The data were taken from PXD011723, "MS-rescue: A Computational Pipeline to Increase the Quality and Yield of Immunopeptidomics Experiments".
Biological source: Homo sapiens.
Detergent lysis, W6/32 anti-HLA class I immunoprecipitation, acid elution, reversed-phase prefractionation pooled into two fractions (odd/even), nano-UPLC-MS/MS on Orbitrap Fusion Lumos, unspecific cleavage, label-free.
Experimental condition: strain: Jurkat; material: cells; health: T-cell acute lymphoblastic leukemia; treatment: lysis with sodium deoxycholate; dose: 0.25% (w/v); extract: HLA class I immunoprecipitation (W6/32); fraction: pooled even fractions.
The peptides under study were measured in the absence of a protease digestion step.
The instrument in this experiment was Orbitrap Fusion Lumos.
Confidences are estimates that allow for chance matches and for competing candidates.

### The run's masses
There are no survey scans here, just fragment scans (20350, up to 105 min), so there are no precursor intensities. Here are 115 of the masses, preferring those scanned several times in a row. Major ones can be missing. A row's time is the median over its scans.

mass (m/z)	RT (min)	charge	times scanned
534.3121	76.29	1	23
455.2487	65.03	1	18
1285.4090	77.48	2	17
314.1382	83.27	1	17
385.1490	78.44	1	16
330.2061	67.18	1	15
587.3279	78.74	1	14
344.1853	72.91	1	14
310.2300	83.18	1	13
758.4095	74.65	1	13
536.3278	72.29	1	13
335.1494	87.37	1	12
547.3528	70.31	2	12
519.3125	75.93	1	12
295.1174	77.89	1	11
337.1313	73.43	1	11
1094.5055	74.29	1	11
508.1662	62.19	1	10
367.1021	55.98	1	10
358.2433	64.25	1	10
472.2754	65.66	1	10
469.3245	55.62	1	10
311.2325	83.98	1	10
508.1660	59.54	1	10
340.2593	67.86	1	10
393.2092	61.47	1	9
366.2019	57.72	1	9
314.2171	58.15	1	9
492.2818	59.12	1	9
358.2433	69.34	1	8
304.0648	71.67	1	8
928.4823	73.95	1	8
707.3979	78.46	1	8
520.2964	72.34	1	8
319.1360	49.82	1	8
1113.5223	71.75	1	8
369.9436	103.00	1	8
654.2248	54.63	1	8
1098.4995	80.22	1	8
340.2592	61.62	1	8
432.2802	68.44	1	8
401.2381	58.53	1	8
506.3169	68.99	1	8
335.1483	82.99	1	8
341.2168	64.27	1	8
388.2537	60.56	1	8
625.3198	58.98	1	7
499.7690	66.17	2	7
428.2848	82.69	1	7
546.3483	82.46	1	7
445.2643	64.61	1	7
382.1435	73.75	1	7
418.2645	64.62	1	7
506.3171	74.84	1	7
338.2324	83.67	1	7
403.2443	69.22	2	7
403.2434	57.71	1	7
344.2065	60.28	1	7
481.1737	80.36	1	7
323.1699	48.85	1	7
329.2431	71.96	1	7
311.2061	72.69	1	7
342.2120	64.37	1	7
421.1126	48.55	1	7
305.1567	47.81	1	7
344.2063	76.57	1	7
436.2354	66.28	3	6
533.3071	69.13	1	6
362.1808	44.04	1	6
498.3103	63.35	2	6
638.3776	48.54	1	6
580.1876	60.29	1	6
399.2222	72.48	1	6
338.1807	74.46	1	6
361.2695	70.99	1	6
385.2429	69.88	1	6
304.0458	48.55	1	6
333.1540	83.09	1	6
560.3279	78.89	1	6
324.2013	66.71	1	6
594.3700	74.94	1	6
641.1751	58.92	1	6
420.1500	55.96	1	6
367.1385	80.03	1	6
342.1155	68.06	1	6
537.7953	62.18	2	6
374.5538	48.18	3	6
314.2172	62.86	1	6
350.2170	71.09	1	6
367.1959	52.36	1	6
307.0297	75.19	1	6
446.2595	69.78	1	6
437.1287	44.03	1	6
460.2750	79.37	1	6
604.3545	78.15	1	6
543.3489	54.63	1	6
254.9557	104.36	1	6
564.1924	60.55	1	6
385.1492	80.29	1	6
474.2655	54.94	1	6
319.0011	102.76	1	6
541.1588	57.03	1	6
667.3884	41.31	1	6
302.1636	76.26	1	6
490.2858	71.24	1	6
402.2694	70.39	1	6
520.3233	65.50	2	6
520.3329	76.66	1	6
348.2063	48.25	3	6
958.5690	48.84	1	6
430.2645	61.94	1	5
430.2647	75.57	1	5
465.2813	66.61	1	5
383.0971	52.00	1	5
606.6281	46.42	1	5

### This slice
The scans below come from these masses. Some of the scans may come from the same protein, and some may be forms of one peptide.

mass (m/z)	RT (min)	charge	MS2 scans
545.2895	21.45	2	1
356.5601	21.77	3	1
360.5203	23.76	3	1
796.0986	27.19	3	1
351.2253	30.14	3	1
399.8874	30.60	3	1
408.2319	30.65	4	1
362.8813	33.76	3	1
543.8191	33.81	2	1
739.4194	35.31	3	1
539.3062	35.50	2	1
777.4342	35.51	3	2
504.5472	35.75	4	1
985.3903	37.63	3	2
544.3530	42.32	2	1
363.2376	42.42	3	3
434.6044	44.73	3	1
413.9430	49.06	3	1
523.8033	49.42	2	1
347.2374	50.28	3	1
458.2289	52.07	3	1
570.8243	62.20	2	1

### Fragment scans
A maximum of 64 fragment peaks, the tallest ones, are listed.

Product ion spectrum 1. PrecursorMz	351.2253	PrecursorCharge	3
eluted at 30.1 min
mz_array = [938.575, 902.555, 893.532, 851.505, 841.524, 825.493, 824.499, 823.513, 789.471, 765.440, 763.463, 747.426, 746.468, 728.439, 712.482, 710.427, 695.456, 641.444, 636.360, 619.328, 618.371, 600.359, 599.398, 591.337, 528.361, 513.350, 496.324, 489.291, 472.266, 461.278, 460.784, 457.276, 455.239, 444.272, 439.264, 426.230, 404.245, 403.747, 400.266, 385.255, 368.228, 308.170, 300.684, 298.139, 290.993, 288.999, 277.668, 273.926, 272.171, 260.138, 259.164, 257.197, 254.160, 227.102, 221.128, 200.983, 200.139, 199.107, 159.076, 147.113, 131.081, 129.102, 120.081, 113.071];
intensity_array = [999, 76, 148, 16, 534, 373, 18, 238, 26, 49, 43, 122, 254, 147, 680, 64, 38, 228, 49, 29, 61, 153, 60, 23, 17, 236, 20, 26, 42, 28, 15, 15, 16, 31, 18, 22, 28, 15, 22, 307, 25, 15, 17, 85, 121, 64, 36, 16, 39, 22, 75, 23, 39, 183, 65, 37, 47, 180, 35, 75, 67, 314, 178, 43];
Peak assignments: {"int. PE-CO": 199.107, "int. AK": 200.139, "int. PE": 227.102, "int. PR": 254.160, "int. KK": 257.197, "int. PEA": 298.139, "y3-NH3": 368.228, "y3": 385.255, "int. PEAK": 426.230, "int. EAKK": 457.276, "b8++": 460.784, "y8-NH3++": 461.278, "y4-NH3": 496.324, "y4": 513.350, "y5": 641.444, "y6-NH3": 695.456, "y6": 712.482, "y7-H2O": 823.513, "y7-NH3": 824.499, "y7": 841.524, "b8-H2O": 902.555, "y8": 938.575}
Potential peptides:
1. LPEAKKPRL, secure, 99%
Source protein: Integrator complex subunit 11 (INTS11, Q5TA45)

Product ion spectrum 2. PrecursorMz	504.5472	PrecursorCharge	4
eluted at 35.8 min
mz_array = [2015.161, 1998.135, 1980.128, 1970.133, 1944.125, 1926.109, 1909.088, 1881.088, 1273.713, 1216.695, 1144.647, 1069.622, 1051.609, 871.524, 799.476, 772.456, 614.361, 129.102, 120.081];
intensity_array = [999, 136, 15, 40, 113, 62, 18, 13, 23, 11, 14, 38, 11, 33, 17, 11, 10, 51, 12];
Peak assignments: {"imm(F)": 120.081, "y6": 614.361, "b6": 772.456, "y8": 799.476, "b7": 871.524, "b9-H2O": 1051.609, "b9": 1069.622, "y11": 1144.647, "b10": 1216.695, "b11": 1273.713, "b17-NH3": 1909.088, "b17": 1926.109, "precursor": 2015.161}
Potential peptides:
1. RRFVNVVPTFGKKKGPNA, probable, 90%
Source protein: Ubiquitin-like FUBI-ribosomal protein eS30 fusion protein (FAU, P62861)

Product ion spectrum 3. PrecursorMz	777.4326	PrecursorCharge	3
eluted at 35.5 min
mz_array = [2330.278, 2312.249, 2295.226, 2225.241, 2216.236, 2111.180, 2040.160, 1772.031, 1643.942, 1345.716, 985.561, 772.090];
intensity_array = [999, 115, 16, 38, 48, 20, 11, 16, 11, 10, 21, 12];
Peak assignments: {"b8": 985.561, "y13": 1345.716, "b14": 1643.942, "b15": 1772.031, "b18": 2040.160, "b19": 2111.180, "y20": 2216.236, "b20": 2225.241, "precursor": 2330.278}
Potential peptides:
1. NRRFVNVVPTFGKKKGPNANS, probable, 90%
Source protein: Ubiquitin-like FUBI-ribosomal protein eS30 fusion protein (FAU, P62861)

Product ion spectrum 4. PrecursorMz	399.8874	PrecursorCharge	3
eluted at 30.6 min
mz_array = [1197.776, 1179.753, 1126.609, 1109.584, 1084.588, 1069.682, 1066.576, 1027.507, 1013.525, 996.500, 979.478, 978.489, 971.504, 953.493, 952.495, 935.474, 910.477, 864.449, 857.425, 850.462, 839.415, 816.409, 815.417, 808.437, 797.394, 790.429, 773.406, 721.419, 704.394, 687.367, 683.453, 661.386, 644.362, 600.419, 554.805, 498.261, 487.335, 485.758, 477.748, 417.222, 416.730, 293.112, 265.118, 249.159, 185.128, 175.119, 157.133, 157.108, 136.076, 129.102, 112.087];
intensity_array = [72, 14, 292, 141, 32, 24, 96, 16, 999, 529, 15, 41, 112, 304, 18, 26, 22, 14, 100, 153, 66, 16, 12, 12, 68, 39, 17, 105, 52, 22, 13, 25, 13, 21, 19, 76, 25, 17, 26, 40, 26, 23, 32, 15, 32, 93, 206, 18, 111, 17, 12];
Peak assignments: {"imm(R-NH3)": 112.087, "imm(Y)": 136.076, "y1-H2O": 157.108, "a2": 157.133, "y1": 175.119, "b2": 185.128, "int. YE-CO": 265.118, "int. YE": 293.112, "y6-H2O++": 416.730, "y6-NH3++": 417.222, "y7-H2O++": 498.261, "y8-H2O++": 554.805, "y5-NH3": 704.394, "y5": 721.419, "y6": 850.462, "y7-NH3": 996.500, "y7": 1013.525, "y8-NH3": 1109.584, "y8": 1126.609}
Potential peptides:
1. ALYEYARRR, secure, 99%
Source protein: Lipid droplet-regulating VLDL assembly factor AUP1 (AUP1, Q9Y679)

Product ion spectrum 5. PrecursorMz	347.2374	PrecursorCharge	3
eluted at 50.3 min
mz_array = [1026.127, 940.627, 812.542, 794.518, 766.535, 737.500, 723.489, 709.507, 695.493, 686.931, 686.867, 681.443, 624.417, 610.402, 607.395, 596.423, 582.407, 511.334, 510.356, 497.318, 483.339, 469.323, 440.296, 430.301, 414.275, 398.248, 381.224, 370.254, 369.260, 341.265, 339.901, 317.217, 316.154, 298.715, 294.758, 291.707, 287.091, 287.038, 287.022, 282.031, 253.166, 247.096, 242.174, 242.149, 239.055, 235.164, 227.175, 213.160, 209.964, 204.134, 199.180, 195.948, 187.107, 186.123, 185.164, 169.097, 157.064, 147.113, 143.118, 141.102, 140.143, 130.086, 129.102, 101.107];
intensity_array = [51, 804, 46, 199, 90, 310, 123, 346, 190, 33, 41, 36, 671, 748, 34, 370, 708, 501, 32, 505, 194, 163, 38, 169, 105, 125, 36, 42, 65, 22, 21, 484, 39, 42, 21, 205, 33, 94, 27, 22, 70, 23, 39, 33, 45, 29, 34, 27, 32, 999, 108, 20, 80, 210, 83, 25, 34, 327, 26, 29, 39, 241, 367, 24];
Peak assignments: {"imm(K)": 101.107, "y1-H2O": 129.102, "y1-NH3": 130.086, "y1": 147.113, "a2": 185.164, "y2-H2O": 186.123, "y2-NH3": 187.107, "int. LL-CO": 199.180, "y2": 204.134, "b2": 213.160, "int. LL": 227.175, "int. AGL": 242.149, "y3": 317.217, "a3": 341.265, "b3": 369.260, "int. LRAG": 398.248, "y8++": 414.275, "y4": 430.301, "b4": 440.296, "a5": 469.323, "b5": 497.318, "a6": 582.407, "b6": 610.402, "a7": 695.493, "b7": 723.489, "y9": 940.627}
Potential peptides:
1. VLRAGLLLGK, secure, 99%
Source protein: Probable RNA/DNA demethylase ALKBH6 (ALKBH6, Q3KRA9)

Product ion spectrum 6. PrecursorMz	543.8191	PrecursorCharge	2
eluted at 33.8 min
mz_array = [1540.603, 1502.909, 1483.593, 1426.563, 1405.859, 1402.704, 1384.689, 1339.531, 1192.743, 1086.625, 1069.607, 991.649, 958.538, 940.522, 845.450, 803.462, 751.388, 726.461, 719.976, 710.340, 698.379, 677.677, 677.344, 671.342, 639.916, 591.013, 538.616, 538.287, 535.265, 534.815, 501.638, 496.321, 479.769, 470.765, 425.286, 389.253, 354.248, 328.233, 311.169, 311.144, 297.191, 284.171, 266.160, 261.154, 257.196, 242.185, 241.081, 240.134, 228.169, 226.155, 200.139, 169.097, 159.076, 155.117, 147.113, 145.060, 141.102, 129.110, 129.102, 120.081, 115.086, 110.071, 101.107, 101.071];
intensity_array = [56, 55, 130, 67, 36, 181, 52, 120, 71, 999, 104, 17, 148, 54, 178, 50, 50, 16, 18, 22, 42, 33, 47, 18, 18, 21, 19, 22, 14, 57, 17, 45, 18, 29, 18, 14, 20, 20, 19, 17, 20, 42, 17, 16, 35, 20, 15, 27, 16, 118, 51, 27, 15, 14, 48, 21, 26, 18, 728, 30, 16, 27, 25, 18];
Peak assignments: {"a1": 101.107, "imm(H)": 110.071, "imm(F)": 120.081, "y1-H2O": 129.102, "y1": 147.113, "b2": 242.185, "y2-H2O": 266.160, "y2": 284.171, "b3": 389.253, "b8++": 470.765, "y8++": 479.769, "precursor-H2O++": 534.815, "y6": 698.379, "b7": 803.462, "y7": 845.450, "b8": 940.522, "y8": 958.538, "precursor": 1086.625}
Potential peptides:
1. KLFSEVVHK, secure, 99%
Source protein: Centromere-associated protein E (CENPE, Q02224)

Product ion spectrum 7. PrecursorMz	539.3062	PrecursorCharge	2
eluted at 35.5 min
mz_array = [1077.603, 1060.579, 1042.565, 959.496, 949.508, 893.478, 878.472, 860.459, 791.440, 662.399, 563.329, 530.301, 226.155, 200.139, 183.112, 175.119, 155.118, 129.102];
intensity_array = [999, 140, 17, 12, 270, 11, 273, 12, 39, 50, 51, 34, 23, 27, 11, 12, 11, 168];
Peak assignments: {"y1": 175.119, "b2-NH3": 183.112, "b2": 200.139, "precursor-H2O++": 530.301, "y4": 563.329, "y5": 662.399, "y6": 791.440, "y7-H2O": 860.459, "y7": 878.472, "y8": 949.508, "precursor": 1077.603}
Potential peptides:
1. KASEVFLQR, secure, 99%
Source protein: RNA cytidine acetyltransferase (NAT10, Q9H0A0)

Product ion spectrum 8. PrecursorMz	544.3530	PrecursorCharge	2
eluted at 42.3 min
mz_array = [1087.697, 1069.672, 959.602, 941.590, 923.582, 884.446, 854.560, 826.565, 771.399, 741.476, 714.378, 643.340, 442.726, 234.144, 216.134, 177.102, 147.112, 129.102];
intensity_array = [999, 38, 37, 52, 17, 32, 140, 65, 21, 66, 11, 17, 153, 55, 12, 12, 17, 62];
Peak assignments: {"y1-H2O": 129.102, "y1": 147.112, "y2-H2O": 216.134, "y2": 234.144, "b6": 741.476, "a7": 826.565, "b7": 854.560, "b8-H2O": 923.582, "b8": 941.590, "y8": 959.602, "precursor": 1087.697}
Potential peptides:
1. KVRFPLISK, secure, 99%
Source protein: Kelch-like protein 7 (KLHL7, Q8IXQ5)

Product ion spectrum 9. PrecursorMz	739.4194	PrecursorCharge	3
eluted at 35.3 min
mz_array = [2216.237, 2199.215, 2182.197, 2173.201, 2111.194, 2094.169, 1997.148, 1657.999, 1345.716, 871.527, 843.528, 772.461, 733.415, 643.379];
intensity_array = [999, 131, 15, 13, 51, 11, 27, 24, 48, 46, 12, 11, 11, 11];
Against scan 3, this peptide measures about 114.04 Da lighter. Shared peaks include that scan's y13. Moved by the same mass: scan 3's b8 to 871.527 (b7 here), b15 to 1657.999 (b14 here), b19 to 1997.148 (b18 here), b20 to 2111.194 (b19 here).
Peak assignments: {"precursor-H2O+++": 733.415, "b6": 772.461, "a7": 843.528, "b7": 871.527, "y13": 1345.716, "b14": 1657.999, "b18": 1997.148, "b19-NH3": 2094.169, "b19": 2111.194, "precursor": 2216.237}
Potential peptides:
1. RRFVNVVPTFGKKKGPNANS, probable, 90%
Source protein: Ubiquitin-like FUBI-ribosomal protein eS30 fusion protein (FAU, P62861)

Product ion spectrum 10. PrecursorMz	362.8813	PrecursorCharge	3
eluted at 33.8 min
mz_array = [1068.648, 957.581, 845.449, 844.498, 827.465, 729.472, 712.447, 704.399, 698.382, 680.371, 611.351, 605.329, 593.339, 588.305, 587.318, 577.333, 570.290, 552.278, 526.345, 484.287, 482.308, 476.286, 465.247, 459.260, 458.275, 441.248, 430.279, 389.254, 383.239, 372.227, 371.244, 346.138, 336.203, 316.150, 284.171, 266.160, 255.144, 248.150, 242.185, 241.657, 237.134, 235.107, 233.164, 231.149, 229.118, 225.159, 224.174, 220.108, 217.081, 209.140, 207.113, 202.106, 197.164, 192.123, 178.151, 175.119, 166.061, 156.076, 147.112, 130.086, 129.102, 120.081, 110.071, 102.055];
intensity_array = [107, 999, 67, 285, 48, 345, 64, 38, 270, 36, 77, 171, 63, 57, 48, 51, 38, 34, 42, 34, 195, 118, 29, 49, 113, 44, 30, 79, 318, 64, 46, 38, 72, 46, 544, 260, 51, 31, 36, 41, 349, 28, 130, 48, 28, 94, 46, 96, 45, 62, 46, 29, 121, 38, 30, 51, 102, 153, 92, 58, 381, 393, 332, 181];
Same neutral mass as scan 6, in a different charge state and at about the same time. The peaks in common include scan 6's b2, b3, y1, y2, y6 and y7.
Peak assignments: {"imm(E)": 102.055, "imm(H)": 110.071, "imm(F)": 120.081, "y1-H2O": 129.102, "y1-NH3": 130.086, "y1": 147.112, "y3++": 192.123, "int. FS-CO": 207.113, "int. VH-CO": 209.140, "int. SE": 217.081, "b2-H2O": 224.174, "b2-NH3": 225.159, "int. EV": 229.118, "int. FS": 235.107, "int. VH": 237.134, "y4++": 241.657, "b2": 242.185, "y2-H2O": 266.160, "y2": 284.171, "int. SEV": 316.150, "int. VVH": 336.203, "b3-H2O": 371.244, "b3-NH3": 372.227, "y3": 383.239, "b3": 389.254, "b4-H2O": 458.275, "b4-NH3": 459.260, "int. EVVH": 465.247, "b4": 476.286, "y4": 482.308, "a5": 577.333, "b5-H2O": 587.318, "b5-NH3": 588.305, "y5-H2O": 593.339, "b5": 605.329, "y5": 611.351, "y6-H2O": 680.371, "y6": 698.382, "b6": 704.399, "y7": 845.449}
Potential peptides:
1. KLFSEVVHK, secure, 99%
Source protein: Centromere-associated protein E (CENPE, Q02224)

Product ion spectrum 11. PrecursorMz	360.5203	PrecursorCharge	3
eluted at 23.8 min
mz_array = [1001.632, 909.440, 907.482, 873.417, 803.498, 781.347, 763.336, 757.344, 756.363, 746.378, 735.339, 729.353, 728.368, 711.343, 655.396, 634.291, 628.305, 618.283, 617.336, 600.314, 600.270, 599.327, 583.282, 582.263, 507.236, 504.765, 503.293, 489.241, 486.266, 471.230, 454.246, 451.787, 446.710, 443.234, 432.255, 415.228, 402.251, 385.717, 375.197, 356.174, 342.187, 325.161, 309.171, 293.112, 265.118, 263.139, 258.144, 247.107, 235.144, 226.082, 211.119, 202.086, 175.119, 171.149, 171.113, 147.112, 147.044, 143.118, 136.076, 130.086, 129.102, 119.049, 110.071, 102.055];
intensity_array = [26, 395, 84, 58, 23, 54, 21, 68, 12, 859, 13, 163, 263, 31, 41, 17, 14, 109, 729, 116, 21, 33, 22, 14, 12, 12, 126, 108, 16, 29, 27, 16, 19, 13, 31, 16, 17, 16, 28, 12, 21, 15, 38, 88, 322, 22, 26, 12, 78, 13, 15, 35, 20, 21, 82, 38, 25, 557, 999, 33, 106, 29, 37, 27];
Peak assignments: {"imm(E)": 102.055, "y1-H2O": 129.102, "y1-NH3": 130.086, "imm(Y)": 136.076, "a2": 143.118, "y1": 147.112, "b2": 171.113, "int. VY-CO": 235.144, "y2-H2O": 258.144, "int. VY": 263.139, "int. YE-CO": 265.118, "int. YE": 293.112, "y5++": 309.171, "int. NAR": 342.187, "y3-NH3": 415.228, "y3": 432.255, "y7-NH3++": 446.710, "int. ENAR": 471.230, "y4-NH3": 486.266, "y4": 503.293, "y5-H2O": 599.327, "y5-NH3": 600.314, "y5": 617.336, "y6-H2O": 728.368, "y6-NH3": 729.353, "y6": 746.378, "y7": 909.440}
Potential peptides:
1. AVYENAREK, secure, 99%
Source protein: Integrator complex subunit 8 (INTS8, Q75QN2)

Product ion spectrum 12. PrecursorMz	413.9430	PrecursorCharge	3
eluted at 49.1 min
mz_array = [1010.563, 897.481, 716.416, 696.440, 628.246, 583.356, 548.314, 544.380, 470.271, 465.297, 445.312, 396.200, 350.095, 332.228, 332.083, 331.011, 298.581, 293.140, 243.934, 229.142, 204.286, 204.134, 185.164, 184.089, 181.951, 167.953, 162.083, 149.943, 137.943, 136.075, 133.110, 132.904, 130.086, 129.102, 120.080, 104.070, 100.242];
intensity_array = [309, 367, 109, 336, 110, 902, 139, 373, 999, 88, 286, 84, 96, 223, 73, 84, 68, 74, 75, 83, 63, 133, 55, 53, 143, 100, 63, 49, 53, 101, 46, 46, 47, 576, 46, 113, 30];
Peak assignments: {"b2-NH3++": 120.080, "y1-H2O": 129.102, "y1-NH3": 130.086, "y2": 204.134, "y3": 332.228, "y4": 445.312, "b4": 470.271, "y5": 544.380, "b5": 583.356, "b6": 696.440}
Potential peptides:
1. RVVDLLVIKGK, secure, 99%
Source protein: NADH dehydrogenase [ubiquinone] 1 alpha subcomplex subunit 6 (NDUFA6, P56556)

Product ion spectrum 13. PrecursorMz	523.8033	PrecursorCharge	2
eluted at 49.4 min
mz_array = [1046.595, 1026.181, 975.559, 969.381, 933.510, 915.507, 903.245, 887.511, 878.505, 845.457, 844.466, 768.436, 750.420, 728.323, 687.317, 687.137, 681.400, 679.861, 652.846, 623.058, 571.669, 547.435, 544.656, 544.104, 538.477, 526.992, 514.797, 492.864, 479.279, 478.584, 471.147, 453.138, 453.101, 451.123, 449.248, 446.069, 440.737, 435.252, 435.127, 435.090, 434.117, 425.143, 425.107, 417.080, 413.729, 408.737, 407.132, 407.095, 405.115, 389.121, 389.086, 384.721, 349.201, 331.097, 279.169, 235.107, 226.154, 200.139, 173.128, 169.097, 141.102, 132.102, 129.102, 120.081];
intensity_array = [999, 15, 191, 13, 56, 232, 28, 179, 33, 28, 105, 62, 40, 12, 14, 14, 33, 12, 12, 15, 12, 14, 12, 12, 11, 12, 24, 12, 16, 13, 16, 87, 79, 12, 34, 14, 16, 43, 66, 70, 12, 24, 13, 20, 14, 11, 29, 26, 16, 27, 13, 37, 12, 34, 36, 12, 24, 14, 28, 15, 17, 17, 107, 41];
Peak assignments: {"imm(F)": 120.081, "y1": 132.102, "a2": 141.102, "b2": 169.097, "y2": 279.169, "b7++": 384.721, "b8-H2O++": 449.248, "y4": 479.279, "precursor-H2O++": 514.797, "b6": 681.400, "y6": 750.420, "b7": 768.436, "y7": 878.505, "a8": 887.511, "b8": 915.507, "y8": 975.559, "precursor": 1046.595}
Potential peptides:
1. APKRDLSFL, secure, 99%
Source protein: Lysine-specific demethylase PHF2 (PHF2, O75151)

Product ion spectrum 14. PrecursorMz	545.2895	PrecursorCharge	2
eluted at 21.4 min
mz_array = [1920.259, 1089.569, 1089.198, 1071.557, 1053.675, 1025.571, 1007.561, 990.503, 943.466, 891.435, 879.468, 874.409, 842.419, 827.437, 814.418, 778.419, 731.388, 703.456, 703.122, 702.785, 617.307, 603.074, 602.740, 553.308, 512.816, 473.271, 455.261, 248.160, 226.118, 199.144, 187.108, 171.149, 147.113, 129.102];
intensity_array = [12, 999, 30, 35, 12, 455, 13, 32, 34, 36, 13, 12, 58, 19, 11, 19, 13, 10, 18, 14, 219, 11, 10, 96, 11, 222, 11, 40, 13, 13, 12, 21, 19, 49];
Peak assignments: {"y1-H2O": 129.102, "y1": 147.113, "a2": 171.149, "b2": 199.144, "y2": 248.160, "y4-H2O": 455.261, "y4": 473.271, "b5-CH4SO": 553.308, "b5": 617.307, "b7-CH4SO": 778.419, "a7": 814.418, "y7-CH4SO": 827.437, "b7": 842.419, "y7-NH3": 874.409, "b8-CH4SO": 879.468, "y7": 891.435, "b8": 943.466, "y8": 990.503, "precursor": 1089.569}
Potential peptides:
1. VVM(ox)RDPQTK, secure, 99%
Source protein: Heterogeneous nuclear ribonucleoprotein A3 (HNRNPA3, P51991)

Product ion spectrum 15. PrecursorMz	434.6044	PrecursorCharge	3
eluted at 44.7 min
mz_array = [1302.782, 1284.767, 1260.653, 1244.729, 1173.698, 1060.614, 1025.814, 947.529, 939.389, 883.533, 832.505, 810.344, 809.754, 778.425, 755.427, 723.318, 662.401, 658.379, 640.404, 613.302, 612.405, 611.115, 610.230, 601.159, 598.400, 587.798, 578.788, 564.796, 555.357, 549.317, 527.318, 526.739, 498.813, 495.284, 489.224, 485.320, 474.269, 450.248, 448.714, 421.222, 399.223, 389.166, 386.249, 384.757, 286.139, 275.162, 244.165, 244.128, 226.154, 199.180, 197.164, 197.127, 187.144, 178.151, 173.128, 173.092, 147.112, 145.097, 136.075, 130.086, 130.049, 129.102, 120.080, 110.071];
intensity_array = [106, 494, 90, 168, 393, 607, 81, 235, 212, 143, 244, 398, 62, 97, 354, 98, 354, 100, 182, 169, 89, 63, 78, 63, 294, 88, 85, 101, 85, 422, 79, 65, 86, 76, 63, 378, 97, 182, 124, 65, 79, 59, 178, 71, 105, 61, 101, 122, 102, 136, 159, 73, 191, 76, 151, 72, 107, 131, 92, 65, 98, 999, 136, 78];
Peak assignments: {"y1-H2O": 129.102, "y1-NH3": 130.086, "y1": 147.112, "y4++": 275.162, "int. IDG": 286.139, "y3-CH4SO": 386.249, "int. IIDG": 399.223, "y3": 450.248, "y8++": 474.269, "y4-CH4SO": 485.320, "b5": 527.318, "y4": 549.317, "y5-CH4SO": 598.400, "a6": 612.405, "b6": 640.404, "y5": 662.401, "y7": 832.505, "y8-CH4SO": 883.533, "y8": 947.529, "y9": 1060.614, "y10": 1173.698}
Potential peptides:
1. KIIDGLLVM(ox)RK, secure, 99%
Source protein: Peptidyl-prolyl cis-trans isomerase H (PPIH, O43447)

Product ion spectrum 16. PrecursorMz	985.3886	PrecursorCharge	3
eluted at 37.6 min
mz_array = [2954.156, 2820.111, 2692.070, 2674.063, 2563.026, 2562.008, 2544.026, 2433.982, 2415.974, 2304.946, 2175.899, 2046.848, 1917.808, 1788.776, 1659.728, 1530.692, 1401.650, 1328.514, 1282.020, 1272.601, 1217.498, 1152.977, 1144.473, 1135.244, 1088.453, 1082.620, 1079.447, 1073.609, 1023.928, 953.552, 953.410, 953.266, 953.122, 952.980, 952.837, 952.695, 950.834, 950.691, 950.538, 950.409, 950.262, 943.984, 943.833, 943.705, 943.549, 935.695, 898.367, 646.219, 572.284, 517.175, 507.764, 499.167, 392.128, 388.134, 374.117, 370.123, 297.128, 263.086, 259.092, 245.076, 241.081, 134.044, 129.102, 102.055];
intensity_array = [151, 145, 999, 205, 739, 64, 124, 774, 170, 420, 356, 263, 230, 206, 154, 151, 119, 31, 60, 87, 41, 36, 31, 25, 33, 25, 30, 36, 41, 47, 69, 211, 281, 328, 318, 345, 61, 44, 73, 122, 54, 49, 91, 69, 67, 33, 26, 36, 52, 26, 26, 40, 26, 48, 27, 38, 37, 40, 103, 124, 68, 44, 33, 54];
Peak assignments: {"imm(E)": 102.055, "y1": 134.044, "int. EE-H2O": 241.081, "y2-H2O": 245.076, "int. EE": 259.092, "y2": 263.086, "int. EEE-H2O": 370.123, "y3-H2O": 374.117, "int. EEE": 388.134, "y3": 392.128, "b8++": 507.764, "int. EEEE": 517.175, "b9++": 572.284, "b15-H2O++": 950.409, "b16++": 1023.928, "b17-H2O++": 1079.447, "b17++": 1088.453, "b18-NH3++": 1144.473, "b18++": 1152.977, "b19++": 1217.498, "b10": 1272.601, "b20++": 1282.020, "b11": 1401.650, "b12": 1530.692, "b13": 1659.728, "b14": 1788.776, "b15": 1917.808, "b16": 2046.848, "b17": 2175.899, "b18": 2304.946, "b19-H2O": 2415.974, "b19": 2433.982, "b20": 2563.026, "b21-H2O": 2674.063, "b21": 2692.070, "precursor": 2954.156}
Potential peptides:
1. RKKVEEEDEEEEEEEEEEEEEED, secure, 99%
Source protein: High mobility group protein B3 (HMGB3, O15347)

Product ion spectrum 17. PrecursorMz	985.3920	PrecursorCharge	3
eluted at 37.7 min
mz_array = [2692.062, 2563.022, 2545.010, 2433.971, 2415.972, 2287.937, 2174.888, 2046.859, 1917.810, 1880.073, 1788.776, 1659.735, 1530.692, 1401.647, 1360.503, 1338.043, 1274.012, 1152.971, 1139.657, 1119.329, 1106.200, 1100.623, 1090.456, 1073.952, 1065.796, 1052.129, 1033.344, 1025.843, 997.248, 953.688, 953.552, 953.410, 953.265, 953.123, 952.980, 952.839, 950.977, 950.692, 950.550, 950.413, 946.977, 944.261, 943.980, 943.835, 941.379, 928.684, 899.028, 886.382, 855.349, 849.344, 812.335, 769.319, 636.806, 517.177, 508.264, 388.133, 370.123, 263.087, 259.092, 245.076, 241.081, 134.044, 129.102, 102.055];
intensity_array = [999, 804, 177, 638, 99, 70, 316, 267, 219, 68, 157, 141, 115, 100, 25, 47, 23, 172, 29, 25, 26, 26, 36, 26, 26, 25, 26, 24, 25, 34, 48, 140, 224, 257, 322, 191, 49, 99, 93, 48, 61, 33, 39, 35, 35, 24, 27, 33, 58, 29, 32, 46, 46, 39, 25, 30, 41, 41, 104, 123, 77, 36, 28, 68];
Same precursor as scan 16 and at about the same time. Recurring here: scan 16's b15, b16, b18++, b19, b20, b21, y1 and y2.
Peak assignments: {"imm(E)": 102.055, "y1": 134.044, "int. EE-H2O": 241.081, "y2-H2O": 245.076, "int. EE": 259.092, "y2": 263.087, "int. EEE-H2O": 370.123, "int. EEE": 388.133, "int. EEEE": 517.177, "b10++": 636.806, "b14-NH3++": 886.382, "b15-H2O++": 950.413, "b18++": 1152.971, "b11": 1401.647, "b12": 1530.692, "b13": 1659.735, "b14": 1788.776, "b15": 1917.810, "b16": 2046.859, "b18-NH3": 2287.937, "b19-H2O": 2415.972, "b19": 2433.971, "b20-H2O": 2545.010, "b20": 2563.022, "b21": 2692.062}
Potential peptides:
1. RKKVEEEDEEEEEEEEEEEEEED, secure, 99%
Source protein: High mobility group protein B3 (HMGB3, O15347)

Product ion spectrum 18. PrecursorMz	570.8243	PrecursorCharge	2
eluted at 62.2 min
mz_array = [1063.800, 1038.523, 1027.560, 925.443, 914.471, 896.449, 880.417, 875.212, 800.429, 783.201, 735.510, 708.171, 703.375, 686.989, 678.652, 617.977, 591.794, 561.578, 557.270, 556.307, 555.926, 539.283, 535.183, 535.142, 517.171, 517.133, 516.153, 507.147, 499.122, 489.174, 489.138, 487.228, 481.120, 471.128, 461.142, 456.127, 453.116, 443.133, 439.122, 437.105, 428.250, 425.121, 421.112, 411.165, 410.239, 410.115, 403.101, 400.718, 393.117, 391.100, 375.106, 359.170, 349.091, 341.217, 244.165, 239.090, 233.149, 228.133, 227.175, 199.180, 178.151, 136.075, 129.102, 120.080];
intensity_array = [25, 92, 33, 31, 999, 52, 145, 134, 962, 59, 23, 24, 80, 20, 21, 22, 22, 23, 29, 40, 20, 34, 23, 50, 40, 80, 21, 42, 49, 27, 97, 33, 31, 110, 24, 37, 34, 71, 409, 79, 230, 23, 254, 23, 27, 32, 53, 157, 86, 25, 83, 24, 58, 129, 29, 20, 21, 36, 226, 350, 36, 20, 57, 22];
Peak assignments: {"imm(F)": 120.080, "y1-H2O": 129.102, "a2": 199.180, "b2": 227.175, "int. LN": 228.133, "y2": 244.165, "b3": 341.217, "int. NPF": 359.170, "y7++": 400.718, "y4-H2O": 410.239, "y4": 428.250, "int. NPFQ": 487.228, "y5-NH3": 539.283, "y5": 556.307, "int. PFQPS": 557.270, "y6": 703.375, "y7": 800.429, "y8": 914.471, "y9": 1027.560}
Potential peptides:
1. LLNPFQPSPK, secure, 99%
Source protein: B-cell lymphoma/leukemia 11B (BCL11B, Q9C0K0)

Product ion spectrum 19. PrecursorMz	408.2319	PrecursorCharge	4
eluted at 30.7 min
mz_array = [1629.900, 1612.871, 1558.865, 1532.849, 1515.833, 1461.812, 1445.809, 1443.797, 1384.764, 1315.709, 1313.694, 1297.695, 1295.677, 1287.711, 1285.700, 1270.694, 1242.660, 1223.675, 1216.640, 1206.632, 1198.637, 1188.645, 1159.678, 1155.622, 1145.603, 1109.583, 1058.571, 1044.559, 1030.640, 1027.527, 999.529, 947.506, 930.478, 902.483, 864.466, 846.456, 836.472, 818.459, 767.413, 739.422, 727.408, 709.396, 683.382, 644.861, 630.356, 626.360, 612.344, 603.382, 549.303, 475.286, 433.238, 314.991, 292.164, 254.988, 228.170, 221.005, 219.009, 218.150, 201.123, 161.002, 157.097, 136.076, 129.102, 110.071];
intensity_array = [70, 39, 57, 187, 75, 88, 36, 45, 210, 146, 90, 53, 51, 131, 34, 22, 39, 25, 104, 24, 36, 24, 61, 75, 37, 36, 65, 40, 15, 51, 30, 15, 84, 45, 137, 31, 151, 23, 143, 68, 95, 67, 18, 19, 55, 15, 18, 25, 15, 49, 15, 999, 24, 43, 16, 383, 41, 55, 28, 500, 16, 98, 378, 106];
Peak assignments: {"imm(H)": 110.071, "imm(Y)": 136.076, "a2": 157.097, "y2-NH3": 201.123, "y2": 218.150, "y5": 475.286, "y6": 603.382, "b6": 626.360, "b7-H2O": 709.396, "b7": 727.408, "a8": 836.472, "b8-H2O": 846.456, "b8": 864.466, "a9": 999.529, "b9": 1027.527, "b10": 1155.622, "b11": 1242.660, "a12": 1285.700, "b12-H2O": 1295.677, "b12": 1313.694, "y13": 1445.809, "y14-NH3": 1515.833, "y14": 1532.849, "precursor": 1629.900}
Potential peptides:
1. PSARTLTHYKSAVKA, secure, 99%
Source protein: Asparagine synthetase [glutamine-hydrolyzing] (ASNS, P08243)

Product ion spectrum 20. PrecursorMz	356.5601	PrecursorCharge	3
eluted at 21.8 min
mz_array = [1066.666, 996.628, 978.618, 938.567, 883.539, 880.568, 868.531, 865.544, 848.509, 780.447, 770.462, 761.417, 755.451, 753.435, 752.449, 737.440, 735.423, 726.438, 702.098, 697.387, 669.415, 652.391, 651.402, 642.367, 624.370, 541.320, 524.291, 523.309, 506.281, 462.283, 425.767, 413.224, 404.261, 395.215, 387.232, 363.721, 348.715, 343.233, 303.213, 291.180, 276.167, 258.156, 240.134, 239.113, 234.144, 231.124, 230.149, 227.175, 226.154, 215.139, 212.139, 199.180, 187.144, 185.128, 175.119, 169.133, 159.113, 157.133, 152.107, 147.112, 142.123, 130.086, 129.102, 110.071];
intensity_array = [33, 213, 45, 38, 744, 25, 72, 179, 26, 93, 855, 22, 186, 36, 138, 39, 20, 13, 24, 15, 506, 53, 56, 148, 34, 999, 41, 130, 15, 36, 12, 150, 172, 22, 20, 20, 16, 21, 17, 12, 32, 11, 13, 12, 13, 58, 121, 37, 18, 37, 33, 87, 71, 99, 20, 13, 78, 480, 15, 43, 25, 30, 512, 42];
Peak assignments: {"imm(H)": 110.071, "y1-H2O": 129.102, "y1-NH3": 130.086, "y1": 147.112, "a2": 157.133, "b2": 185.128, "int. LT-CO": 187.144, "int. LL-CO": 199.180, "int. TK-H2O": 212.139, "int. LT": 215.139, "int. LL": 227.175, "int. TK": 230.149, "int. HT": 239.113, "int. TR": 258.156, "y2": 303.213, "int. LTK": 343.233, "y3-NH3": 387.232, "int. HTR": 395.215, "y3": 404.261, "y4-H2O": 523.309, "y4-NH3": 524.291, "y4": 541.320, "y5-H2O": 651.402, "y5-NH3": 652.391, "y5": 669.415, "y6-H2O": 752.449, "y6-NH3": 753.435, "y6": 770.462, "y7": 883.539, "y8-H2O": 978.618, "y8": 996.628}
Potential peptides:
1. ALLTKHTRK, secure, 99%
Source protein: NmrA-like family domain-containing protein 1 (NMRAL1, Q9HBL8)

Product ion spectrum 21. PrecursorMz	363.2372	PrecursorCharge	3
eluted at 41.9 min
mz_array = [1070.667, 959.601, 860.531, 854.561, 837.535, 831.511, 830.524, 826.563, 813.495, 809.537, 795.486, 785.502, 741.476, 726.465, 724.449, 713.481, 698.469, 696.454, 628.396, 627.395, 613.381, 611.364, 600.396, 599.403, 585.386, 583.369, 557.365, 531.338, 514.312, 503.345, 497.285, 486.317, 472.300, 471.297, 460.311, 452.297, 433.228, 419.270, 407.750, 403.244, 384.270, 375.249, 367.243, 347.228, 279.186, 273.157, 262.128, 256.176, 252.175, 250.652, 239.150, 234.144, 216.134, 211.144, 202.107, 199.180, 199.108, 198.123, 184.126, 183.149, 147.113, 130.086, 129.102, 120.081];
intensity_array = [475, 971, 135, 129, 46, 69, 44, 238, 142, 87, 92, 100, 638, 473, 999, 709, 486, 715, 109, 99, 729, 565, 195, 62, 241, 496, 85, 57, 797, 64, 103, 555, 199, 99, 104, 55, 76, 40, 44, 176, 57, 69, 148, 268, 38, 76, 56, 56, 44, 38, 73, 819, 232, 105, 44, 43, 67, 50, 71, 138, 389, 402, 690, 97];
Same neutral mass as scan 8, in a different charge state and at about the same time. The peaks in common include scan 8's b6, b7, y1, y2 and y8.
Peak assignments: {"imm(F)": 120.081, "y1-H2O": 129.102, "y1-NH3": 130.086, "y1": 147.113, "b3-NH3++": 184.126, "b2-NH3": 211.144, "y2-H2O": 216.134, "y2": 234.144, "int. VR": 256.176, "y5++": 279.186, "y3": 347.228, "b3-NH3": 367.243, "b3": 384.270, "int. VRF": 403.244, "b7-NH3++": 419.270, "y4": 460.311, "b8++": 471.297, "a4": 503.345, "b4-NH3": 514.312, "b4": 531.338, "y5": 557.365, "a5": 600.396, "b5-NH3": 611.364, "b5": 628.396, "a6": 713.481, "b6-NH3": 724.449, "b6": 741.476, "a7": 826.563, "b7-NH3": 837.535, "b7": 854.561, "y7": 860.531, "y8": 959.601}
Potential peptides:
1. KVRFPLISK, secure, 99%
Source protein: Kelch-like protein 7 (KLHL7, Q8IXQ5)

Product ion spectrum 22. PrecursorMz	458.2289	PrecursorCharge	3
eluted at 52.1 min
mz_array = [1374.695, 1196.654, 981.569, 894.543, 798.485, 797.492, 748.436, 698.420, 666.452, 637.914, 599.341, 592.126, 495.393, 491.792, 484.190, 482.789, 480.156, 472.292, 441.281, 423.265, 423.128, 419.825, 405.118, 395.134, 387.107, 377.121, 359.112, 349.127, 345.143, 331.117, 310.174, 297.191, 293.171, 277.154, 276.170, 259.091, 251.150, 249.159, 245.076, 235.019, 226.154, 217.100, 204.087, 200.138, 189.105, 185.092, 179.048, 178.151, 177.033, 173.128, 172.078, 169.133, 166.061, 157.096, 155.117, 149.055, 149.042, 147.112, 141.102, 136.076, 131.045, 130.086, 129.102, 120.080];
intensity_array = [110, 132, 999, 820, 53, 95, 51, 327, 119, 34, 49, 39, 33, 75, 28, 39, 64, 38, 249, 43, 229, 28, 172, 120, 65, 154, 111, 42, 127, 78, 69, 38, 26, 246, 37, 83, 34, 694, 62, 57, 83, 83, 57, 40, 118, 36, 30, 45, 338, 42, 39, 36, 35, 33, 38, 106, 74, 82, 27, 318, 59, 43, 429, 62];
Peak assignments: none
Potential peptides: no peptide assigned

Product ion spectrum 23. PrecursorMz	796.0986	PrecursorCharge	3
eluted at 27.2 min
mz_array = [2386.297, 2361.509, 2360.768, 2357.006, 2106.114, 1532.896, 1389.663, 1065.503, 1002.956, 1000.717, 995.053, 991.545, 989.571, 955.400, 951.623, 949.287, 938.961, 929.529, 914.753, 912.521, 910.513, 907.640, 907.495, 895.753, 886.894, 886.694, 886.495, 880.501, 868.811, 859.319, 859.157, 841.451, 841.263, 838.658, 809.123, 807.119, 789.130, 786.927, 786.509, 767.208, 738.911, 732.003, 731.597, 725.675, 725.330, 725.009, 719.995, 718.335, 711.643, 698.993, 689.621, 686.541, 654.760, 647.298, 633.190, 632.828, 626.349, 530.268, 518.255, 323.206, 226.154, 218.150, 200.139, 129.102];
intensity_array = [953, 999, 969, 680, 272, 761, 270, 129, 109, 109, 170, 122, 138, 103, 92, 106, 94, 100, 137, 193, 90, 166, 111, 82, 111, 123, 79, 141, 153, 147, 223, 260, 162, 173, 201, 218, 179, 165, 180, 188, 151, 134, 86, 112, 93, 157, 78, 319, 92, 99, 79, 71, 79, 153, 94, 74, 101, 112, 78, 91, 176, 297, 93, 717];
Peak assignments: none
Potential peptides: no confident match

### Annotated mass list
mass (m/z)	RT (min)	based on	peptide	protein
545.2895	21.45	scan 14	VVM(ox)RDPQTK	HNRNPA3
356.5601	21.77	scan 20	ALLTKHTRK	NMRAL1
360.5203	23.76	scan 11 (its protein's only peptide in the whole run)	AVYENAREK	INTS8 (rests on one peptide)
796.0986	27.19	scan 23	not assigned	-
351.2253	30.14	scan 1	LPEAKKPRL	INTS11
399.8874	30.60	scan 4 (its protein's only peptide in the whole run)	ALYEYARRR	AUP1 (rests on one peptide)
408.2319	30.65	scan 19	PSARTLTHYKSAVKA	ASNS
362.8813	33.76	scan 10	KLFSEVVHK	CENPE
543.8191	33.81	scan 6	KLFSEVVHK	CENPE
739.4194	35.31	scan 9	RRFVNVVPTFGKKKGPNANS	FAU
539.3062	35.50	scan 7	KASEVFLQR	NAT10
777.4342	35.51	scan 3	NRRFVNVVPTFGKKKGPNANS	FAU
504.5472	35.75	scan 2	RRFVNVVPTFGKKKGPNA	FAU
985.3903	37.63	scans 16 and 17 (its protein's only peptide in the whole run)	RKKVEEEDEEEEEEEEEEEEEED	HMGB3 (rests on one peptide)
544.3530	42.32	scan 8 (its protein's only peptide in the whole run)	KVRFPLISK	KLHL7 (rests on one peptide)
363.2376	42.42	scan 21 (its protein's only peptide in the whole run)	KVRFPLISK	KLHL7 (rests on one peptide)
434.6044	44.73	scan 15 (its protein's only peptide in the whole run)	KIIDGLLVM(ox)RK	PPIH (rests on one peptide)
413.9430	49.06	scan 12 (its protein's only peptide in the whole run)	RVVDLLVIKGK	NDUFA6 (rests on one peptide)
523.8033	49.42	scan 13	APKRDLSFL	PHF2
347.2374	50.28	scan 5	VLRAGLLLGK	ALKBH6
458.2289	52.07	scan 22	not assigned	-
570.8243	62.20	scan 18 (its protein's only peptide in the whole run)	LLNPFQPSPK	BCL11B (rests on one peptide)

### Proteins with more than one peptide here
- Scans 2, 3 and 9: 3 peptides of Ubiquitin-like FUBI-ribosomal protein eS30 fusion protein (FAU, P62861). These scans cover residues 113-133 of its 133 residues.